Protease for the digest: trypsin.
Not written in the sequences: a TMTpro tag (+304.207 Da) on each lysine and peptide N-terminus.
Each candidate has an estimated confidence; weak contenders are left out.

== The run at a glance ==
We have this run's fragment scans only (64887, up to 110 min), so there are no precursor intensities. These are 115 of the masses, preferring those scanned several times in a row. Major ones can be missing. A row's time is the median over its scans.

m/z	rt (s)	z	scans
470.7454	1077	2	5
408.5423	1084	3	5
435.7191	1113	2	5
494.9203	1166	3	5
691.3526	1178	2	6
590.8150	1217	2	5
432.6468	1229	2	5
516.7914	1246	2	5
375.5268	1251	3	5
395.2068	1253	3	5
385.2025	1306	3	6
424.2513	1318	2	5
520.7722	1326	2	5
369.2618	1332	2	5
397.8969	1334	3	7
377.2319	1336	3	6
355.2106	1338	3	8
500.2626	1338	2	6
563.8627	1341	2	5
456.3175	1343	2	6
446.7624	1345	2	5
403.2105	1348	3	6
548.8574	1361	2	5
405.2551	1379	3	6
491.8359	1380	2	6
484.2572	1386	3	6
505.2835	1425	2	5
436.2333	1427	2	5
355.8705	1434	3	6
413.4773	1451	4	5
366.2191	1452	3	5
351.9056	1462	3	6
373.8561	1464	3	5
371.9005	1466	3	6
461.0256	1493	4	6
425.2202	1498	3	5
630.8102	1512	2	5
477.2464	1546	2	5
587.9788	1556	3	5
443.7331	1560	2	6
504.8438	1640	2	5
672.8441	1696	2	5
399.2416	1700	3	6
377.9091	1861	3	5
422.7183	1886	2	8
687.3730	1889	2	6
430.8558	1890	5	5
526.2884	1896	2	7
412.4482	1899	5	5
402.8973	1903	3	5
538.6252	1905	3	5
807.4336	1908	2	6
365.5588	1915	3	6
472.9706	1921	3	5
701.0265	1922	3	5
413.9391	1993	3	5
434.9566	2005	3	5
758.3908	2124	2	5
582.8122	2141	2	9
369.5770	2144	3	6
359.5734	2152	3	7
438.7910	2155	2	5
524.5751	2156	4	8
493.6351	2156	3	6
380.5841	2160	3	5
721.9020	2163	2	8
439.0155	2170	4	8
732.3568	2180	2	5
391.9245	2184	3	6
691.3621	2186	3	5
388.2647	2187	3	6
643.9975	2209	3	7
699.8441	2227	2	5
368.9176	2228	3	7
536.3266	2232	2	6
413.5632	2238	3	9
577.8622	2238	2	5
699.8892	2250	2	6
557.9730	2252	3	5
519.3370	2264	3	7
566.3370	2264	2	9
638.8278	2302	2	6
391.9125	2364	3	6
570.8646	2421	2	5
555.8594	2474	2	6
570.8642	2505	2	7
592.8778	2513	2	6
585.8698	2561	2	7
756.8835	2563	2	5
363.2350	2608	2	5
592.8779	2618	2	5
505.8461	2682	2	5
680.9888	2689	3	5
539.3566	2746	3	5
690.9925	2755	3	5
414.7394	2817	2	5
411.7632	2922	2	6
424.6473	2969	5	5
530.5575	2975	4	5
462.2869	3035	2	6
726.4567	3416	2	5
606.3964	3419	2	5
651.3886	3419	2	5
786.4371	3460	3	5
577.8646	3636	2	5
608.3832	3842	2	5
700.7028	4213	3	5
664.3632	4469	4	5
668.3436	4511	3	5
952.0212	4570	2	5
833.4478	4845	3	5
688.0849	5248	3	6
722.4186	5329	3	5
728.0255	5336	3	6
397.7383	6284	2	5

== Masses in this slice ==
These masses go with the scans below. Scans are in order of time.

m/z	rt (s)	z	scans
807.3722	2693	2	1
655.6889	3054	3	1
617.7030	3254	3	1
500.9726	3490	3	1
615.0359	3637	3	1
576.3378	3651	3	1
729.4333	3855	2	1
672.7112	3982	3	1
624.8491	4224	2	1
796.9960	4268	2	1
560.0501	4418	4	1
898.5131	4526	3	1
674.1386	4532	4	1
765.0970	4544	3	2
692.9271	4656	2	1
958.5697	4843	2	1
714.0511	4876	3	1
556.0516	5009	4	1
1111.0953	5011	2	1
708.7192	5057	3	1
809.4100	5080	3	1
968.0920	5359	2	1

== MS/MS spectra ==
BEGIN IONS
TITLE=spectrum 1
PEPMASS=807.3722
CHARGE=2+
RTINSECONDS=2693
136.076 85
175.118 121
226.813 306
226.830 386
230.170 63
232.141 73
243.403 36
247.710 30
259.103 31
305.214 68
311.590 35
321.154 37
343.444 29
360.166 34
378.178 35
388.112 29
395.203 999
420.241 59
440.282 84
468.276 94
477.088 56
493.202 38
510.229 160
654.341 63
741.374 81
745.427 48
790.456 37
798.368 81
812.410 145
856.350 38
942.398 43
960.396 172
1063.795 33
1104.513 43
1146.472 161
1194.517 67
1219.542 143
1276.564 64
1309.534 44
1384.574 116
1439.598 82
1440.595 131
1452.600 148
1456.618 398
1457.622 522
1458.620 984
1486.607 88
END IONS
Marked peaks: {"y1": 175.12, "y3": 395.20, "y4": 510.23, "y8": 960.40, "y10": 1146.47, "b1": 468.28, "b3": 654.34, "b4": 741.37, "b5": 812.41, "b7": 1104.51, "b8": 1219.54, "b9": 1276.56, "y2-NH3": 321.15, "y3-NH3": 378.18, "y4-NH3": 493.20, "y7-NH3": 856.35, "y8-H2O": 942.40, "a1": 440.28, "p-H2O 2+": 798.37, "Y immonium": 136.08, "tag ion": 305.21}
Best hit: YGESAYEDGYR (prob. 0.99)

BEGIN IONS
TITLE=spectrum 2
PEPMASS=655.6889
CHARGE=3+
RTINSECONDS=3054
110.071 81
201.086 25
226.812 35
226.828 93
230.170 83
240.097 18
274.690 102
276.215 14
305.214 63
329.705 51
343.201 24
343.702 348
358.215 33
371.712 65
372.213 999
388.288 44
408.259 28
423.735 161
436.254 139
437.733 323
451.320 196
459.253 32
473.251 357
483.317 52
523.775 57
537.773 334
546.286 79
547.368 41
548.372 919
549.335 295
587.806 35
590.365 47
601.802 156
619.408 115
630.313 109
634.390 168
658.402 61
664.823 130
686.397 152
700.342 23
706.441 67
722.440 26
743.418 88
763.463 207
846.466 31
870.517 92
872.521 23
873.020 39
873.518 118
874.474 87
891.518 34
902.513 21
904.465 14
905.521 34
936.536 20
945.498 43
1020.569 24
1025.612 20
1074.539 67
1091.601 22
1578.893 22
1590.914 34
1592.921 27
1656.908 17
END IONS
Marked peaks: {"y1": 451.32, "y2": 548.37, "y2 2+": 274.69, "y3": 619.41, "y4": 706.44, "y5": 763.46, "y6": 891.52, "y7": 1020.57, "y8": 1091.60, "b1": 436.25, "b2": 549.34, "b3": 686.40, "b3 2+": 343.70, "b4": 743.42, "b4 2+": 372.21, "b5 2+": 437.73, "b6": 945.50, "b6 2+": 473.25, "b7": 1074.54, "b7 2+": 537.77, "b8 2+": 601.80, "b9 2+": 630.31, "y6-H2O": 873.52, "b10-H2O 2+": 664.82, "b11-H2O 2+": 700.34, "a1": 408.26, "a3": 658.40, "int(AE)": 201.09, "H immonium": 110.07, "tag ion": 305.21}
Best hit: MLHGMAEQGSAPK (prob. 0.99)

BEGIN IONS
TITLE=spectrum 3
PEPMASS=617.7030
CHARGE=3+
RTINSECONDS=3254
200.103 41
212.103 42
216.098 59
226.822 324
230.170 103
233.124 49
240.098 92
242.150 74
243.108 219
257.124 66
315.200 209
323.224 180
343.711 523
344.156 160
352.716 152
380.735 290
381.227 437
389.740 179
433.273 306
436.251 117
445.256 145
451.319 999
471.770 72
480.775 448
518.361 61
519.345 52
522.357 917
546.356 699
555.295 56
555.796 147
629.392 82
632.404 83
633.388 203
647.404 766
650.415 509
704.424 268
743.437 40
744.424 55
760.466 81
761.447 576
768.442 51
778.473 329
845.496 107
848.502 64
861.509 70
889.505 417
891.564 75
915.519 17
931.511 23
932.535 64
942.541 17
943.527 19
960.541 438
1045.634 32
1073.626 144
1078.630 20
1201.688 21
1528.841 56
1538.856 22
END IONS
Marked peaks: {"y1": 451.32, "y2": 522.36, "y3": 650.42, "y4": 778.47, "y4 2+": 389.74, "y5": 891.56, "b2": 433.27, "b3": 546.36, "b4": 647.40, "b5": 704.42, "b6": 761.45, "b7": 889.51, "b8": 960.54, "b9": 1073.63, "b10": 1201.69, "y3-H2O": 632.40, "y3-NH3": 633.39, "y4-H2O": 760.47, "y4-NH3 2+": 381.23, "b4-H2O": 629.39, "b6-H2O": 743.44, "a3": 518.36, "a7": 861.51, "a9": 1045.63, "int(QA)": 200.10, "int(TGG)": 216.10, "int(LQ)": 242.15, "int(GGQ)": 243.11, "int(QQ)": 257.12, "int(TGGQ)": 344.16}
Best hit: GALTGGQALQQAK (prob. 0.99)

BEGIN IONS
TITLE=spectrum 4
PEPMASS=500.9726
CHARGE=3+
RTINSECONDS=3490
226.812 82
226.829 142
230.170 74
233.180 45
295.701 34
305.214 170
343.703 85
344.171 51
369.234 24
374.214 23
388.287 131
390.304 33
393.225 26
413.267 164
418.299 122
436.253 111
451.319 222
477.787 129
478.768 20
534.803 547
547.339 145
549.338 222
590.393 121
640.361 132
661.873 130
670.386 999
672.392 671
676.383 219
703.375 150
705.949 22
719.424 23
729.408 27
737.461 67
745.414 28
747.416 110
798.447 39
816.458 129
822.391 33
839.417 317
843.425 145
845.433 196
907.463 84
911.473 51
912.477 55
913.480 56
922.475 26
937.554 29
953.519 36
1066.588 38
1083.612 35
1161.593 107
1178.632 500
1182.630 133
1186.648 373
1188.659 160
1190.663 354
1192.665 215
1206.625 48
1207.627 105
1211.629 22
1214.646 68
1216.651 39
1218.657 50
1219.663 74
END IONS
Marked peaks: {"y1": 451.32, "y4 2+": 413.27, "y5 2+": 477.79, "y6": 1083.61, "b1": 418.30, "b2": 547.34, "b3": 676.38, "b4": 747.42, "y2-NH3": 590.39, "y2-NH3 2+": 295.70, "y3-NH3": 737.46, "y3-NH3 2+": 369.23, "y6-NH3": 1066.59, "b4-H2O": 729.41, "a1": 390.30, "a4": 719.42, "tag ion": 305.21}
Best hit: IEEAFRK (prob. 0.98)
Likely co-fragmented peptide: MLHLTVEQAR (3+), giving y3 374.21, b2 549.34, y6 703.38, y7 816.46, y8 953.52

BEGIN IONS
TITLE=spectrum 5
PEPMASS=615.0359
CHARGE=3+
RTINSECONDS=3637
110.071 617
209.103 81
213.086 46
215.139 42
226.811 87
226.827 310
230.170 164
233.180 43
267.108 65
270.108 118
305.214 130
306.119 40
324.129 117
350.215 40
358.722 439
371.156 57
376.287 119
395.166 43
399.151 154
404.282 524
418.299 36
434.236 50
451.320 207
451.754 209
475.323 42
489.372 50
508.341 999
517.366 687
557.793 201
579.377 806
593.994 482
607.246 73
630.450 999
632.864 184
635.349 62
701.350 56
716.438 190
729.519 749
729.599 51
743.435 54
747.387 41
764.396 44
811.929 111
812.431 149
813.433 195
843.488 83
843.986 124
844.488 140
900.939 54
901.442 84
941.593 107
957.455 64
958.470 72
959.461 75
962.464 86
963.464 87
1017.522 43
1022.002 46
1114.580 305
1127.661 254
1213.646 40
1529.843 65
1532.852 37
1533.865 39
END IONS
Marked peaks: {"y1": 451.32, "y2": 508.34, "y3": 579.38, "y4": 716.44, "y4 2+": 358.72, "y6 2+": 451.75, "y7": 1017.52, "y8": 1114.58, "y8 2+": 557.79, "y9": 1213.65, "b1": 404.28, "b2": 517.37, "b3": 630.45, "b4": 729.52, "b6": 941.59, "b8": 1127.66, "b9 2+": 632.86, "a1": 376.29, "a2": 489.37, "int(HA)": 209.10, "int(PD)": 213.09, "int(EH)": 267.11, "int(PDG)": 270.11, "int(GEH-H2O)": 306.12, "int(GEH)": 324.13, "int(GEHA)": 395.17, "int(PDGE)": 399.15, "int(PDGEHA)": 607.25, "H immonium": 110.07, "tag ion": 305.21}
Best hit: VIIVPDGEHAGK (prob. 0.99)

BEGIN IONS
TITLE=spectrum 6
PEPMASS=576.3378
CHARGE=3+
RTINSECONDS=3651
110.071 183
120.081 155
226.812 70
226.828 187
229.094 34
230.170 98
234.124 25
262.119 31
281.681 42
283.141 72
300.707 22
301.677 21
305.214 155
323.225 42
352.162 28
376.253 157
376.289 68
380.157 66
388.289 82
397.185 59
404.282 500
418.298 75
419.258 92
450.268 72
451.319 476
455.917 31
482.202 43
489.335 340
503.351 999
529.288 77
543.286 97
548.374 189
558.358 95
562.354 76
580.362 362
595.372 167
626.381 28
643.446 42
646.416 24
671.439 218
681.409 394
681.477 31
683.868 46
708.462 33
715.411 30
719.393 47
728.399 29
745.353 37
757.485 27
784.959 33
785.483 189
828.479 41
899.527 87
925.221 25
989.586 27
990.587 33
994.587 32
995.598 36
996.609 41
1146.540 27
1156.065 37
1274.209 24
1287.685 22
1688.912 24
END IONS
Marked peaks: {"y1": 451.32, "y2": 580.36, "y3": 681.41, "y4": 828.48, "b1": 404.28, "b2": 503.35, "b4": 671.44, "b5": 785.48, "b6": 899.53, "y2-H2O": 562.35, "y2-H2O 2+": 281.68, "a1": 376.29, "a4": 643.45, "a5": 757.49, "int(NN)": 229.09, "int(NF-CO)": 234.12, "int(NF)": 262.12, "int(PAN)": 283.14, "int(PANN)": 397.19, "F immonium": 120.08, "tag ion": 305.21}
Best hit: VVPANNFTEK (prob. 0.99)

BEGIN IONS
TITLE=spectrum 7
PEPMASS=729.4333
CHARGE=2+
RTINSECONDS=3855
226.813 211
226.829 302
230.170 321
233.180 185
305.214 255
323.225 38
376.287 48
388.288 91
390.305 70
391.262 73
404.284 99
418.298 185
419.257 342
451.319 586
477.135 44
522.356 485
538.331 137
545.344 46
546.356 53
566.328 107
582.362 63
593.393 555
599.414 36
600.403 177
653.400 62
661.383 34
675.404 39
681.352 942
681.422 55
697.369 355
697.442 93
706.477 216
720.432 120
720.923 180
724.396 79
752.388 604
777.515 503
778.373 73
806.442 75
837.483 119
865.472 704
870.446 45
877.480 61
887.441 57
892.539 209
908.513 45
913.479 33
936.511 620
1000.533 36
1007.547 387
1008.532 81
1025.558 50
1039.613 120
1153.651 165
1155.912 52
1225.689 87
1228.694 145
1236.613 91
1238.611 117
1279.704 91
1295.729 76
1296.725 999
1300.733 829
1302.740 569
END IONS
Marked peaks: {"y1": 451.32, "y2": 522.36, "y3": 593.39, "y4": 706.48, "y5": 777.52, "y6": 892.54, "y7": 1039.61, "b1": 419.26, "b2": 566.33, "b3": 681.35, "b4": 752.39, "b5": 865.47, "b6": 936.51, "b7": 1007.55, "a1": 391.26, "a2": 538.33, "a4": 724.40, "a5": 837.48, "a6": 908.51, "p-H2O 2+": 720.43, "p-NH3 2+": 720.92, "tag ion": 305.21}
Best hit: NFDALAAK (prob. 0.99)
Likely co-fragmented peptide: LQEMAMK (2+), giving b2 546.36, y2 582.36, y3 653.40, b4 806.44, b5 877.48, y5 913.48

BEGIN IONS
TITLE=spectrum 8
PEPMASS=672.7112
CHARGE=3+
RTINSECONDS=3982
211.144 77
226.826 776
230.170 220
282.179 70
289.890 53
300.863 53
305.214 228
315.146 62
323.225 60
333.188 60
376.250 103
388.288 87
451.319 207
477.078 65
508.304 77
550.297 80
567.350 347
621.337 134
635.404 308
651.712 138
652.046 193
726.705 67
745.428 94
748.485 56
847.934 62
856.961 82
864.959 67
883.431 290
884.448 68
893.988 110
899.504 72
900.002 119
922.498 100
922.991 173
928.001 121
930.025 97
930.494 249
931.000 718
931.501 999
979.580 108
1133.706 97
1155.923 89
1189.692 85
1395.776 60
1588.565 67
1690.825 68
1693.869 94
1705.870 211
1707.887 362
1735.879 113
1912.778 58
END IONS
Marked peaks: {"y7": 1133.71, "y7 2+": 567.35, "y9": 1395.78, "b2": 550.30, "b3": 621.34, "b5": 883.43, "b10 2+": 864.96, "tag ion": 305.21}
Best hit: NMAFDLGEKNIR (prob. 0.90)

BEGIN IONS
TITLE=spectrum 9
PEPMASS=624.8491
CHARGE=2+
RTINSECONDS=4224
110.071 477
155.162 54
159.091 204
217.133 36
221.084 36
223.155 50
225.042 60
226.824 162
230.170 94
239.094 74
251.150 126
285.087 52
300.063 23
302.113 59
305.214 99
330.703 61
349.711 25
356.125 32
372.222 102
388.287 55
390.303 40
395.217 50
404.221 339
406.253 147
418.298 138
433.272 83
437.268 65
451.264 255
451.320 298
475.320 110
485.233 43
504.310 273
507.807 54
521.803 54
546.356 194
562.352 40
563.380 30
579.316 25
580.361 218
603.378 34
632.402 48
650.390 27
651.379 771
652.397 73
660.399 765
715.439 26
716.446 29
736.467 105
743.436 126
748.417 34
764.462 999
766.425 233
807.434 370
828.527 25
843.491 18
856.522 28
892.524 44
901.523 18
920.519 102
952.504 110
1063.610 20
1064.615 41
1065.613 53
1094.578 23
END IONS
Marked peaks: {"y4": 485.23, "b2": 433.27, "b3": 504.31, "b4": 651.38, "b5": 764.46, "b6": 901.52, "b6 2+": 451.26, "b7 2+": 507.81, "a5": 736.47, "H immonium": 110.07, "tag ion": 305.21}
Best hit: GAAFLHLTD (prob. 0.95)
Likely co-fragmented peptide: IGANM[Oxidation]IWDAEK (3+), giving y1 451.32, b2 475.32, b3 546.36, y2 580.36, b4 660.40, y4 766.43, b5 807.43, b6 920.52, y5 952.50

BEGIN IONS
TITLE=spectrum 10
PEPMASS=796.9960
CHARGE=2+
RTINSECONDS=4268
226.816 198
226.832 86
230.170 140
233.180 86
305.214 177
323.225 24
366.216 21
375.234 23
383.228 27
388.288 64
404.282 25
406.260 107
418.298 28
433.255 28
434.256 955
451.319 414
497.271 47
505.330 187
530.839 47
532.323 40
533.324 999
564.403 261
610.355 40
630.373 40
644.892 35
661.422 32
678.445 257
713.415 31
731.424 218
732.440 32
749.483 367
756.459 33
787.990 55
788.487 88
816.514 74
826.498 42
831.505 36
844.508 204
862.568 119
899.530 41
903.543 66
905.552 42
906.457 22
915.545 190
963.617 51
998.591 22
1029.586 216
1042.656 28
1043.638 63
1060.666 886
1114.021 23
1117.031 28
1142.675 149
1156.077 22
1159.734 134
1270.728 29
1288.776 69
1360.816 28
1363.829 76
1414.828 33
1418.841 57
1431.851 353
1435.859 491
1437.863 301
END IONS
Marked peaks: {"y1": 451.32, "y2": 564.40, "y3": 678.45, "y4": 749.48, "y5": 862.57, "y6": 963.62, "y7": 1060.67, "y7 2+": 530.84, "y8": 1159.73, "b1": 434.26, "b2": 533.32, "b3": 630.37, "b4": 731.42, "b5": 844.51, "b6": 915.55, "b7": 1029.59, "b8": 1142.68, "y3-NH3": 661.42, "y7-H2O": 1042.66, "y7-NH3": 1043.64, "b4-H2O": 713.42, "b5-H2O": 826.50, "a1": 406.26, "a2": 505.33, "a5": 816.51, "p-H2O 2+": 787.99, "p-NH3 2+": 788.49, "int(PTIA)": 383.23, "int(PTIAN)": 497.27, "int(PTIANL)": 610.36, "tag ion": 305.21}
Best hit: EVPTIANLK (prob. 0.99)

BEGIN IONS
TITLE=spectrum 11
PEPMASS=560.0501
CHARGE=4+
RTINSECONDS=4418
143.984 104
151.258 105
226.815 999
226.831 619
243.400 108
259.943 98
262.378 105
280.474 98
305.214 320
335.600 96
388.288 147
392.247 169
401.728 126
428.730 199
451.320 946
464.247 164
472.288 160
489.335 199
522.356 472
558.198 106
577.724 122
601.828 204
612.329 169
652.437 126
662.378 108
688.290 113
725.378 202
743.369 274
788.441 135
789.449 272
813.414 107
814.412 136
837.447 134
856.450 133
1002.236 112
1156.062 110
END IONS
Marked peaks: {"y1": 451.32, "y2": 522.36, "b3": 612.33, "b4": 743.37, "b5": 856.45, "tag ion": 305.21}
Best hit: YGSMIAAM[Oxidation]GVEDAVAK (prob. 0.70); alternatively YGSMLAAM[Oxidation]GVEDAVAK (prob. 0.20)
The I/L forms fit the peaks equally well.

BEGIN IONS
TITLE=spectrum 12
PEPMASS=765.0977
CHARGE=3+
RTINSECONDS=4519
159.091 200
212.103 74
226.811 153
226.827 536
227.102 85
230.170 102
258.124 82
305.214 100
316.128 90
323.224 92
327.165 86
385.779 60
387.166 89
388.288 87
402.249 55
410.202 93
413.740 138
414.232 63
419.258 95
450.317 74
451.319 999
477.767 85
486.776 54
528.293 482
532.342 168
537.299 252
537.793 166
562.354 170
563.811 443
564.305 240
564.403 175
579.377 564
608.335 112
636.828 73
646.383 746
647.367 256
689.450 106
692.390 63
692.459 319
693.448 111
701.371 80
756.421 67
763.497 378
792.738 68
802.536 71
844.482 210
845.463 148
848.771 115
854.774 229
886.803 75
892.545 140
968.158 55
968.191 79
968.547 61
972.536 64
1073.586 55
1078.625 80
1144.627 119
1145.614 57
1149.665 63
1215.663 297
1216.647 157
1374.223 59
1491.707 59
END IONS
Marked peaks: {"y1": 451.32, "y2": 579.38, "y3": 692.46, "y4": 763.50, "y5": 892.55, "y6": 1078.63, "y7": 1149.67, "b1": 419.26, "b2": 532.34, "b3": 646.38, "b5": 844.48, "b6": 972.54, "b7": 1073.59, "b8": 1144.63, "b9": 1215.66, "y2-NH3": 562.35, "int(NP)": 212.10, "int(AW)": 258.12, "int(WQ[Deamidated])": 316.13, "int(PTQ)": 327.17, "int(AWQ[Deamidated])": 387.17, "W immonium": 159.09, "tag ion": 305.21}
Best hit: NINPTQTAAWQ[Deamidated]ALQK (prob. 0.99)

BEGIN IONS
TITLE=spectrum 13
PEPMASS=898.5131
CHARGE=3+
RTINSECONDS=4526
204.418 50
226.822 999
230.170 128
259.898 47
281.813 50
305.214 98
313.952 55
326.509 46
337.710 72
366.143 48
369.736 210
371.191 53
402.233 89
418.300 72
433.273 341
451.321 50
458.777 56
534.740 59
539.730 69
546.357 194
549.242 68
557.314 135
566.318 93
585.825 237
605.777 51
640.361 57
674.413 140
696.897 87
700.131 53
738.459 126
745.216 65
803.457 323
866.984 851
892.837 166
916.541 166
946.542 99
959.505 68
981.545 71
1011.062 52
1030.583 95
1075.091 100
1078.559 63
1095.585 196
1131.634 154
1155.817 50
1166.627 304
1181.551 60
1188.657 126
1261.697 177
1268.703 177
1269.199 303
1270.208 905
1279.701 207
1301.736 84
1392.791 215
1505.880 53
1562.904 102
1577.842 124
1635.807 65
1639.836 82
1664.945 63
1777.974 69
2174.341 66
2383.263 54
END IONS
Marked peaks: {"y3": 738.46, "y3 2+": 369.74, "y6": 981.55, "y7": 1095.59, "y8": 1166.63, "y9": 1279.70, "y9 2+": 640.36, "y10": 1392.79, "y10 2+": 696.90, "y11": 1505.88, "y12": 1562.90, "y14": 1777.97, "b1": 433.27, "b2": 546.36, "b3": 674.41, "b4": 803.46, "b5": 916.54, "b6": 1030.58, "b7": 1131.63, "b8": 1188.66, "b9": 1301.74, "y7-NH3": 1078.56, "y9-H2O": 1261.70, "p-NH3 3+": 892.84, "int(IQE)": 371.19, "tag ion": 305.21}
Best hit: QIQEINTGILIANGADMKR (prob. 0.99)

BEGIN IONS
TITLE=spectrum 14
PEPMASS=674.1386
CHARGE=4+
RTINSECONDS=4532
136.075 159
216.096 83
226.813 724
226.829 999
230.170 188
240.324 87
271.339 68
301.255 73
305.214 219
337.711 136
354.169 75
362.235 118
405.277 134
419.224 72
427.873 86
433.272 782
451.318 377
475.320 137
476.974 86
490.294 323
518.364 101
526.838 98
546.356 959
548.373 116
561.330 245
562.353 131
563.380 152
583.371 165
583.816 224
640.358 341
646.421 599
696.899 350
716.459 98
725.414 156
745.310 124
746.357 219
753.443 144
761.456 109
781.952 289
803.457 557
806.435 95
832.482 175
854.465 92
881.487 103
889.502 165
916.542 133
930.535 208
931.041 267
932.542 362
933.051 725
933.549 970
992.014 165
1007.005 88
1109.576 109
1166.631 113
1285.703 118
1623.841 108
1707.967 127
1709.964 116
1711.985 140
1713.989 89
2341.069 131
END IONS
Same neutral mass as scan 13, in a different charge state and at about the same time. The peaks in common include that scan's b1, b2, b4, b5, y8, y9 2+ and y10 2+.
Marked peaks: {"y8": 1166.63, "y8 2+": 583.82, "y9 2+": 640.36, "y10 2+": 696.90, "y11 2+": 753.44, "y12 2+": 781.95, "y13 2+": 832.48, "y14 2+": 889.50, "b1": 433.27, "b2": 546.36, "b4": 803.46, "b5": 916.54, "a1": 405.28, "a2": 518.36, "a3": 646.42, "tag ion": 305.21}
Best hit: QIQEINTGILIANGADMKR (prob. 0.99)

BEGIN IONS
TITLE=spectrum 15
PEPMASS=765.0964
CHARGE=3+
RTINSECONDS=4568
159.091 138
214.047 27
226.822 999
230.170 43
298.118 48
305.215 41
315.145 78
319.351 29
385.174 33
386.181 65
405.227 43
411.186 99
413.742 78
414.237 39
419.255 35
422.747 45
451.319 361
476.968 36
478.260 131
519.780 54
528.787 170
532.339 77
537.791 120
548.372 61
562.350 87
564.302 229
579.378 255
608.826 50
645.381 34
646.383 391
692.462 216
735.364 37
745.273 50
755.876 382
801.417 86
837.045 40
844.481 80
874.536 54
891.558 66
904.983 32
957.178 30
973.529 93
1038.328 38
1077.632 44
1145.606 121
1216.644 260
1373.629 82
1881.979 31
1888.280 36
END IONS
The same precursor as scan 12. A modification may sit on another residue here, which would move the fragments between the two sites. Shared peaks include scan 12's b1, b2, b3, b5, y1, y2 and y3.
Marked peaks: {"y1": 451.32, "y2": 579.38, "y3": 692.46, "y5": 891.56, "y6": 1077.63, "b1": 419.26, "b2": 532.34, "b3": 646.38, "b5": 844.48, "b6": 973.53, "b8": 1145.61, "b9": 1216.64, "y2-NH3": 562.35, "y5-NH3": 874.54, "int(WQ)": 315.15, "int(AWQ)": 386.18, "W immonium": 159.09, "tag ion": 305.22}
Best hit: NINPTQ[Deamidated]TAAWQALQK (prob. 0.99)

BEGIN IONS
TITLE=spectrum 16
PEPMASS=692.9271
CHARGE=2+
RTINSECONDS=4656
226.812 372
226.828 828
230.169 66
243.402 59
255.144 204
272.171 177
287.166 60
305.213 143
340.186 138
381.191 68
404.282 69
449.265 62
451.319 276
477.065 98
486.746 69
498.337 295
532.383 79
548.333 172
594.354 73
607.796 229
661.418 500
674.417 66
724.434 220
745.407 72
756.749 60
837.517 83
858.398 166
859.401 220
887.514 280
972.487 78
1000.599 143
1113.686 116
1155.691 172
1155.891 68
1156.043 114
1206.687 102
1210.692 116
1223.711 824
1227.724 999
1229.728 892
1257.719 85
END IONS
Marked peaks: {"y2": 272.17, "y4": 498.34, "y6": 724.43, "y7": 837.52, "b2": 449.27, "b3": 548.33, "b4": 661.42, "b6": 887.51, "b7": 1000.60, "b8": 1113.69, "y2-NH3": 255.14, "int(LPE)": 340.19, "tag ion": 305.21}
Best hit: GSVLPEILPR (prob. 0.99)

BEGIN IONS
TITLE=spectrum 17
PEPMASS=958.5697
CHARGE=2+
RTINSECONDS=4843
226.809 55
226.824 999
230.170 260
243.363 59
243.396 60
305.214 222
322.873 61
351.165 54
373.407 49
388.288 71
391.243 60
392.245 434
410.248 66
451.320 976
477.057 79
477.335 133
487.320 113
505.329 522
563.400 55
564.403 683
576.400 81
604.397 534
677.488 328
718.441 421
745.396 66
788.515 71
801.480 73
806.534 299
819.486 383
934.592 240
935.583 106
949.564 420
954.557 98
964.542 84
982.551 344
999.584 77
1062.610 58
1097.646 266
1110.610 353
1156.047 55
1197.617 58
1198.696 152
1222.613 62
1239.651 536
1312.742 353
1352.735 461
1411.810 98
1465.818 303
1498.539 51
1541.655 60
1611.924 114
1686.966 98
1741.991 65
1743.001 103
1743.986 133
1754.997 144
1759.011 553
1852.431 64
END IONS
Marked peaks: {"y1": 451.32, "y2": 564.40, "y3": 677.49, "y4": 806.53, "y5": 934.59, "y6": 1097.65, "y7": 1198.70, "y8": 1312.74, "y9": 1411.81, "b1": 392.25, "b2": 505.33, "b3": 604.40, "b4": 718.44, "b5": 819.49, "b6": 982.55, "b7": 1110.61, "b8": 1239.65, "b9": 1352.74, "b10": 1465.82, "y4-H2O": 788.52, "b2-H2O": 487.32, "b5-H2O": 801.48, "b6-H2O": 964.54, "a2": 477.34, "a3": 576.40, "a6": 954.56, "p-H2O 2+": 949.56, "tag ion": 305.21}
Best hit: SLVNTYQEILK (prob. 0.99)

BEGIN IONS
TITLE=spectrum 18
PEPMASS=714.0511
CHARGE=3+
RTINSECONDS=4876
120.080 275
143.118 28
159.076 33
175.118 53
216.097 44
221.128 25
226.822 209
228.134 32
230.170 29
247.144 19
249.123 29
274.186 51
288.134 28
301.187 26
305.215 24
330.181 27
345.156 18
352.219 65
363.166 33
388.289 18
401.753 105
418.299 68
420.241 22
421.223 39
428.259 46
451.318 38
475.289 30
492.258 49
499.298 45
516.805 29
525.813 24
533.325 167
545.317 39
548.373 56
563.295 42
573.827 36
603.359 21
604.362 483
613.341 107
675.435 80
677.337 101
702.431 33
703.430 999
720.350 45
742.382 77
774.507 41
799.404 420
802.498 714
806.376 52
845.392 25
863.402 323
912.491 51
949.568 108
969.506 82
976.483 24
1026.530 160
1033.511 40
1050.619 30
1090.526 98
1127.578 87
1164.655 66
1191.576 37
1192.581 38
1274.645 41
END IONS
Marked peaks: {"y1": 175.12, "y2": 274.19, "y3": 421.22, "y4": 492.26, "y5": 563.30, "y6": 677.34, "y7": 806.38, "y8": 863.40, "y9": 976.48, "y10": 1033.51, "y11": 1090.53, "y12": 1191.58, "b1": 418.30, "b2": 533.33, "b3": 604.36, "b4": 703.43, "b5": 802.50, "b6": 949.57, "b7": 1050.62, "b9": 1164.66, "y4-CH4SO": 428.26, "y5-CH4SO": 499.30, "y6-CH4SO": 613.34, "y7-CH4SO": 742.38, "y8-CH4SO": 799.40, "y8-H2O": 845.39, "y9-CH4SO": 912.49, "y10-CH4SO": 969.51, "y11-CH4SO": 1026.53, "y12-CH4SO": 1127.58, "y13-CH4SO": 1274.65, "a4": 675.44, "a5": 774.51, "int(TG)": 159.08, "int(TGG)": 216.10, "int(FT-CO)": 221.13, "int(GGI)": 228.13, "int(VF)": 247.14, "int(FT)": 249.12, "int(FTGG)": 363.17, "F immonium": 120.08, "tag ion": 305.22, "y12 isotope": 1192.58}
Best hit: LDAVVFTGGIGENAAM[Oxidation]VR (prob. 0.99)

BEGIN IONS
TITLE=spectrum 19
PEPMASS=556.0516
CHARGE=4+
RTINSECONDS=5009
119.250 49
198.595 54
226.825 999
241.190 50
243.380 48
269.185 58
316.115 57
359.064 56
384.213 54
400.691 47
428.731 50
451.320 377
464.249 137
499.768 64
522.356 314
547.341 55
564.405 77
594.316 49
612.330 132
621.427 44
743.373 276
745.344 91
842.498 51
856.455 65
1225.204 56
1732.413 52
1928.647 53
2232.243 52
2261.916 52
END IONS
Marked peaks: {"y1": 451.32, "y2": 522.36, "y3": 621.43, "b3": 612.33, "b4": 743.37, "b5": 856.46, "b3-H2O": 594.32, "int(EDA)": 316.12}
Best hit: YGSMIAAMGVEDAVAK (prob. 0.70); alternatively YGSMLAAMGVEDAVAK (prob. 0.20)
The I/L forms fit the peaks equally well.

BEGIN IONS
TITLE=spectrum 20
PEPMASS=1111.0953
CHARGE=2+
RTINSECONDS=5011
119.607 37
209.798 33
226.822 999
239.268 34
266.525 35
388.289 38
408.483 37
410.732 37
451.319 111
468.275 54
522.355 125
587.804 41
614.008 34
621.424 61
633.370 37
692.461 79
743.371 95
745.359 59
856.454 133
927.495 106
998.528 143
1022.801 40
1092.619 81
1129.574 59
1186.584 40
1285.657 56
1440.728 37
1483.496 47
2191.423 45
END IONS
Marked peaks: {"y1": 451.32, "y2": 522.36, "y3": 621.42, "y4": 692.46, "y8": 1092.62, "b1": 468.28, "b4": 743.37, "b5": 856.45, "b6": 927.50, "b7": 998.53, "b8": 1129.57, "b9": 1186.58, "b10": 1285.66}
Best hit: YGSMIAAMGVEDAVAK (prob. 0.75); alternatively YGSMLAAMGVEDAVAK (prob. 0.25)
The I/L forms fit the peaks equally well.

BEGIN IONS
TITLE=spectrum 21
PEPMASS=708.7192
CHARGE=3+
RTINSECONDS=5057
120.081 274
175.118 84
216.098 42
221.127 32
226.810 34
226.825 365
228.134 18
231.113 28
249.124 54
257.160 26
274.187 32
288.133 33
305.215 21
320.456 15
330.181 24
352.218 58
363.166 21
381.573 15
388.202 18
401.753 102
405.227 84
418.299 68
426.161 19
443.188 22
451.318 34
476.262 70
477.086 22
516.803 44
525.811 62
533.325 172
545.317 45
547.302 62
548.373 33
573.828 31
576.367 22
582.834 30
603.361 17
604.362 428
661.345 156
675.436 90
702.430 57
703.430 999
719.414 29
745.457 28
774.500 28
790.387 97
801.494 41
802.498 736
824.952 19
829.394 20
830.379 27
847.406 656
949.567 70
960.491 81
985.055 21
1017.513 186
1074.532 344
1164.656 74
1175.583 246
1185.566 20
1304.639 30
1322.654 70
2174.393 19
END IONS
Compared with scan 18, this peptide measures about 16.00 Da lighter. The peaks in common include scan 18's b2, b3, b4, b5, b6, b9, y1 and y2. Shifted by that mass: that scan's y3 to 405.23, y4 to 476.26, y5 to 547.30, y6 to 661.35, y7 to 790.39.
Marked peaks: {"y1": 175.12, "y2": 274.19, "y3": 405.23, "y4": 476.26, "y5": 547.30, "y6": 661.35, "y7": 790.39, "y8": 847.41, "y9": 960.49, "y10": 1017.51, "y11": 1074.53, "y12": 1175.58, "y13": 1322.65, "b1": 418.30, "b2": 533.33, "b3": 604.36, "b4": 703.43, "b5": 802.50, "b6": 949.57, "b9": 1164.66, "y2-NH3": 257.16, "y3-NH3": 388.20, "y8-H2O": 829.39, "y8-NH3": 830.38, "y13-H2O": 1304.64, "a3": 576.37, "a4": 675.44, "a5": 774.50, "int(TGG)": 216.10, "int(FT-CO)": 221.13, "int(GGI)": 228.13, "int(FT-H2O)": 231.11, "int(FT)": 249.12, "int(FTGG)": 363.17, "F immonium": 120.08, "tag ion": 305.22}
Best hit: LDAVVFTGGIGENAAMVR (prob. 0.99)

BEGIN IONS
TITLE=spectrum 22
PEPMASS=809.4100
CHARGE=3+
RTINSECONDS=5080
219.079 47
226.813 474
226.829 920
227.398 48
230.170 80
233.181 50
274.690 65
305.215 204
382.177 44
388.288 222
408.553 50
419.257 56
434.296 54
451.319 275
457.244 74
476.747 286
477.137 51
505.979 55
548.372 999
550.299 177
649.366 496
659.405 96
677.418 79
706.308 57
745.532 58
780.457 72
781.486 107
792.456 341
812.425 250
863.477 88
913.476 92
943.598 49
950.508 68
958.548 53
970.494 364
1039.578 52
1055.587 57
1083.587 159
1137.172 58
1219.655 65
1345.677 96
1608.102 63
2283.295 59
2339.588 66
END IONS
Marked peaks: {"y1": 451.32, "y2": 548.37, "y2 2+": 274.69, "y3": 677.42, "y5": 863.48, "y6": 950.51, "b1": 419.26, "b2": 550.30, "b3": 649.37, "b4": 812.43, "b5": 913.48, "b6": 970.49, "b7": 1083.59, "b9": 1345.68, "y1-NH3": 434.30, "y3-H2O": 659.41, "a7": 1055.59, "int(MS)": 219.08, "tag ion": 305.22}
Best hit: NMVYTGLFDMSGEEPK (prob. 0.99)

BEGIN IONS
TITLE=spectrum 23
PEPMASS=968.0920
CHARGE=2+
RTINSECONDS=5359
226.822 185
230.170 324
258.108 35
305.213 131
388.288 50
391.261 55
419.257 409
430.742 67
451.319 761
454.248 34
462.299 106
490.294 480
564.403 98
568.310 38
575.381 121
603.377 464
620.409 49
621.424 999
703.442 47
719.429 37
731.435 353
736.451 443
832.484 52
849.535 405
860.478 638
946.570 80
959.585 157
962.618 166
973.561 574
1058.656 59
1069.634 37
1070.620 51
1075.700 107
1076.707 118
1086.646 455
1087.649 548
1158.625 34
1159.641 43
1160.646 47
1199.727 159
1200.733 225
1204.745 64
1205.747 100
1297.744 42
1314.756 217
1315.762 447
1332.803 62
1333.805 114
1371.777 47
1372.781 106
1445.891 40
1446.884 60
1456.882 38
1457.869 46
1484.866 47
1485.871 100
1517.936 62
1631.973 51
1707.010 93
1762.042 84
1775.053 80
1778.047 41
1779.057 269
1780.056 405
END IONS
Marked peaks: {"y1": 451.32, "y2": 564.40, "y3": 621.42, "y4": 736.45, "y5": 849.54, "y6": 962.62, "y7": 1075.70, "y8": 1204.75, "y9": 1332.80, "y10": 1445.89, "b1": 419.26, "b2": 490.29, "b3": 603.38, "b4": 731.44, "b5": 860.48, "b6": 973.56, "b7": 1086.65, "b8": 1199.73, "b9": 1314.76, "b10": 1371.78, "b11": 1484.87, "y4-NH3": 719.43, "a1": 391.26, "a2": 462.30, "a3": 575.38, "a4": 703.44, "a5": 832.48, "a7": 1058.66, "p-NH3 2+": 959.59, "int(QE)": 258.11, "tag ion": 305.21, "y7 isotope": 1076.71, "b7 isotope": 1087.65, "b8 isotope": 1200.73, "y10 isotope": 1446.88}
Best hit: NALQELIIDGIK (prob. 0.99)

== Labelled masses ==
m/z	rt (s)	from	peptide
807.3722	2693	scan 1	YGESAYEDGYR
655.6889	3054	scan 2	MLHGMAEQGSAPK
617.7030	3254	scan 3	GALTGGQALQQAK
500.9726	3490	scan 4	IEEAFRK
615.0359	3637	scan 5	VIIVPDGEHAGK
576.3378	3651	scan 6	VVPANNFTEK
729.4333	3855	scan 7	NFDALAAK
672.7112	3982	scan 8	NMAFDLGEKNIR
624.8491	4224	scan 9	GAAFLHLTD
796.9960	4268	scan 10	EVPTIANLK
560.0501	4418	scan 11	YGSMIAAM[Oxidation]GVEDAVAK (I or L uncertain)
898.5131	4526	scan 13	QIQEINTGILIANGADMKR
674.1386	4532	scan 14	QIQEINTGILIANGADMKR
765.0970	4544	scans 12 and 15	NINPTQTAAWQ[Deamidated]ALQK
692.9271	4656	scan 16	GSVLPEILPR
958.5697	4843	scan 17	SLVNTYQEILK
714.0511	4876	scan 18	LDAVVFTGGIGENAAM[Oxidation]VR
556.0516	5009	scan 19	YGSMIAAMGVEDAVAK (I or L uncertain)
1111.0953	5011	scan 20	YGSMIAAMGVEDAVAK (I or L uncertain)
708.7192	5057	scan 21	LDAVVFTGGIGENAAMVR
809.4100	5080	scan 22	NMVYTGLFDMSGEEPK
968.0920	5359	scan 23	NALQELIIDGIK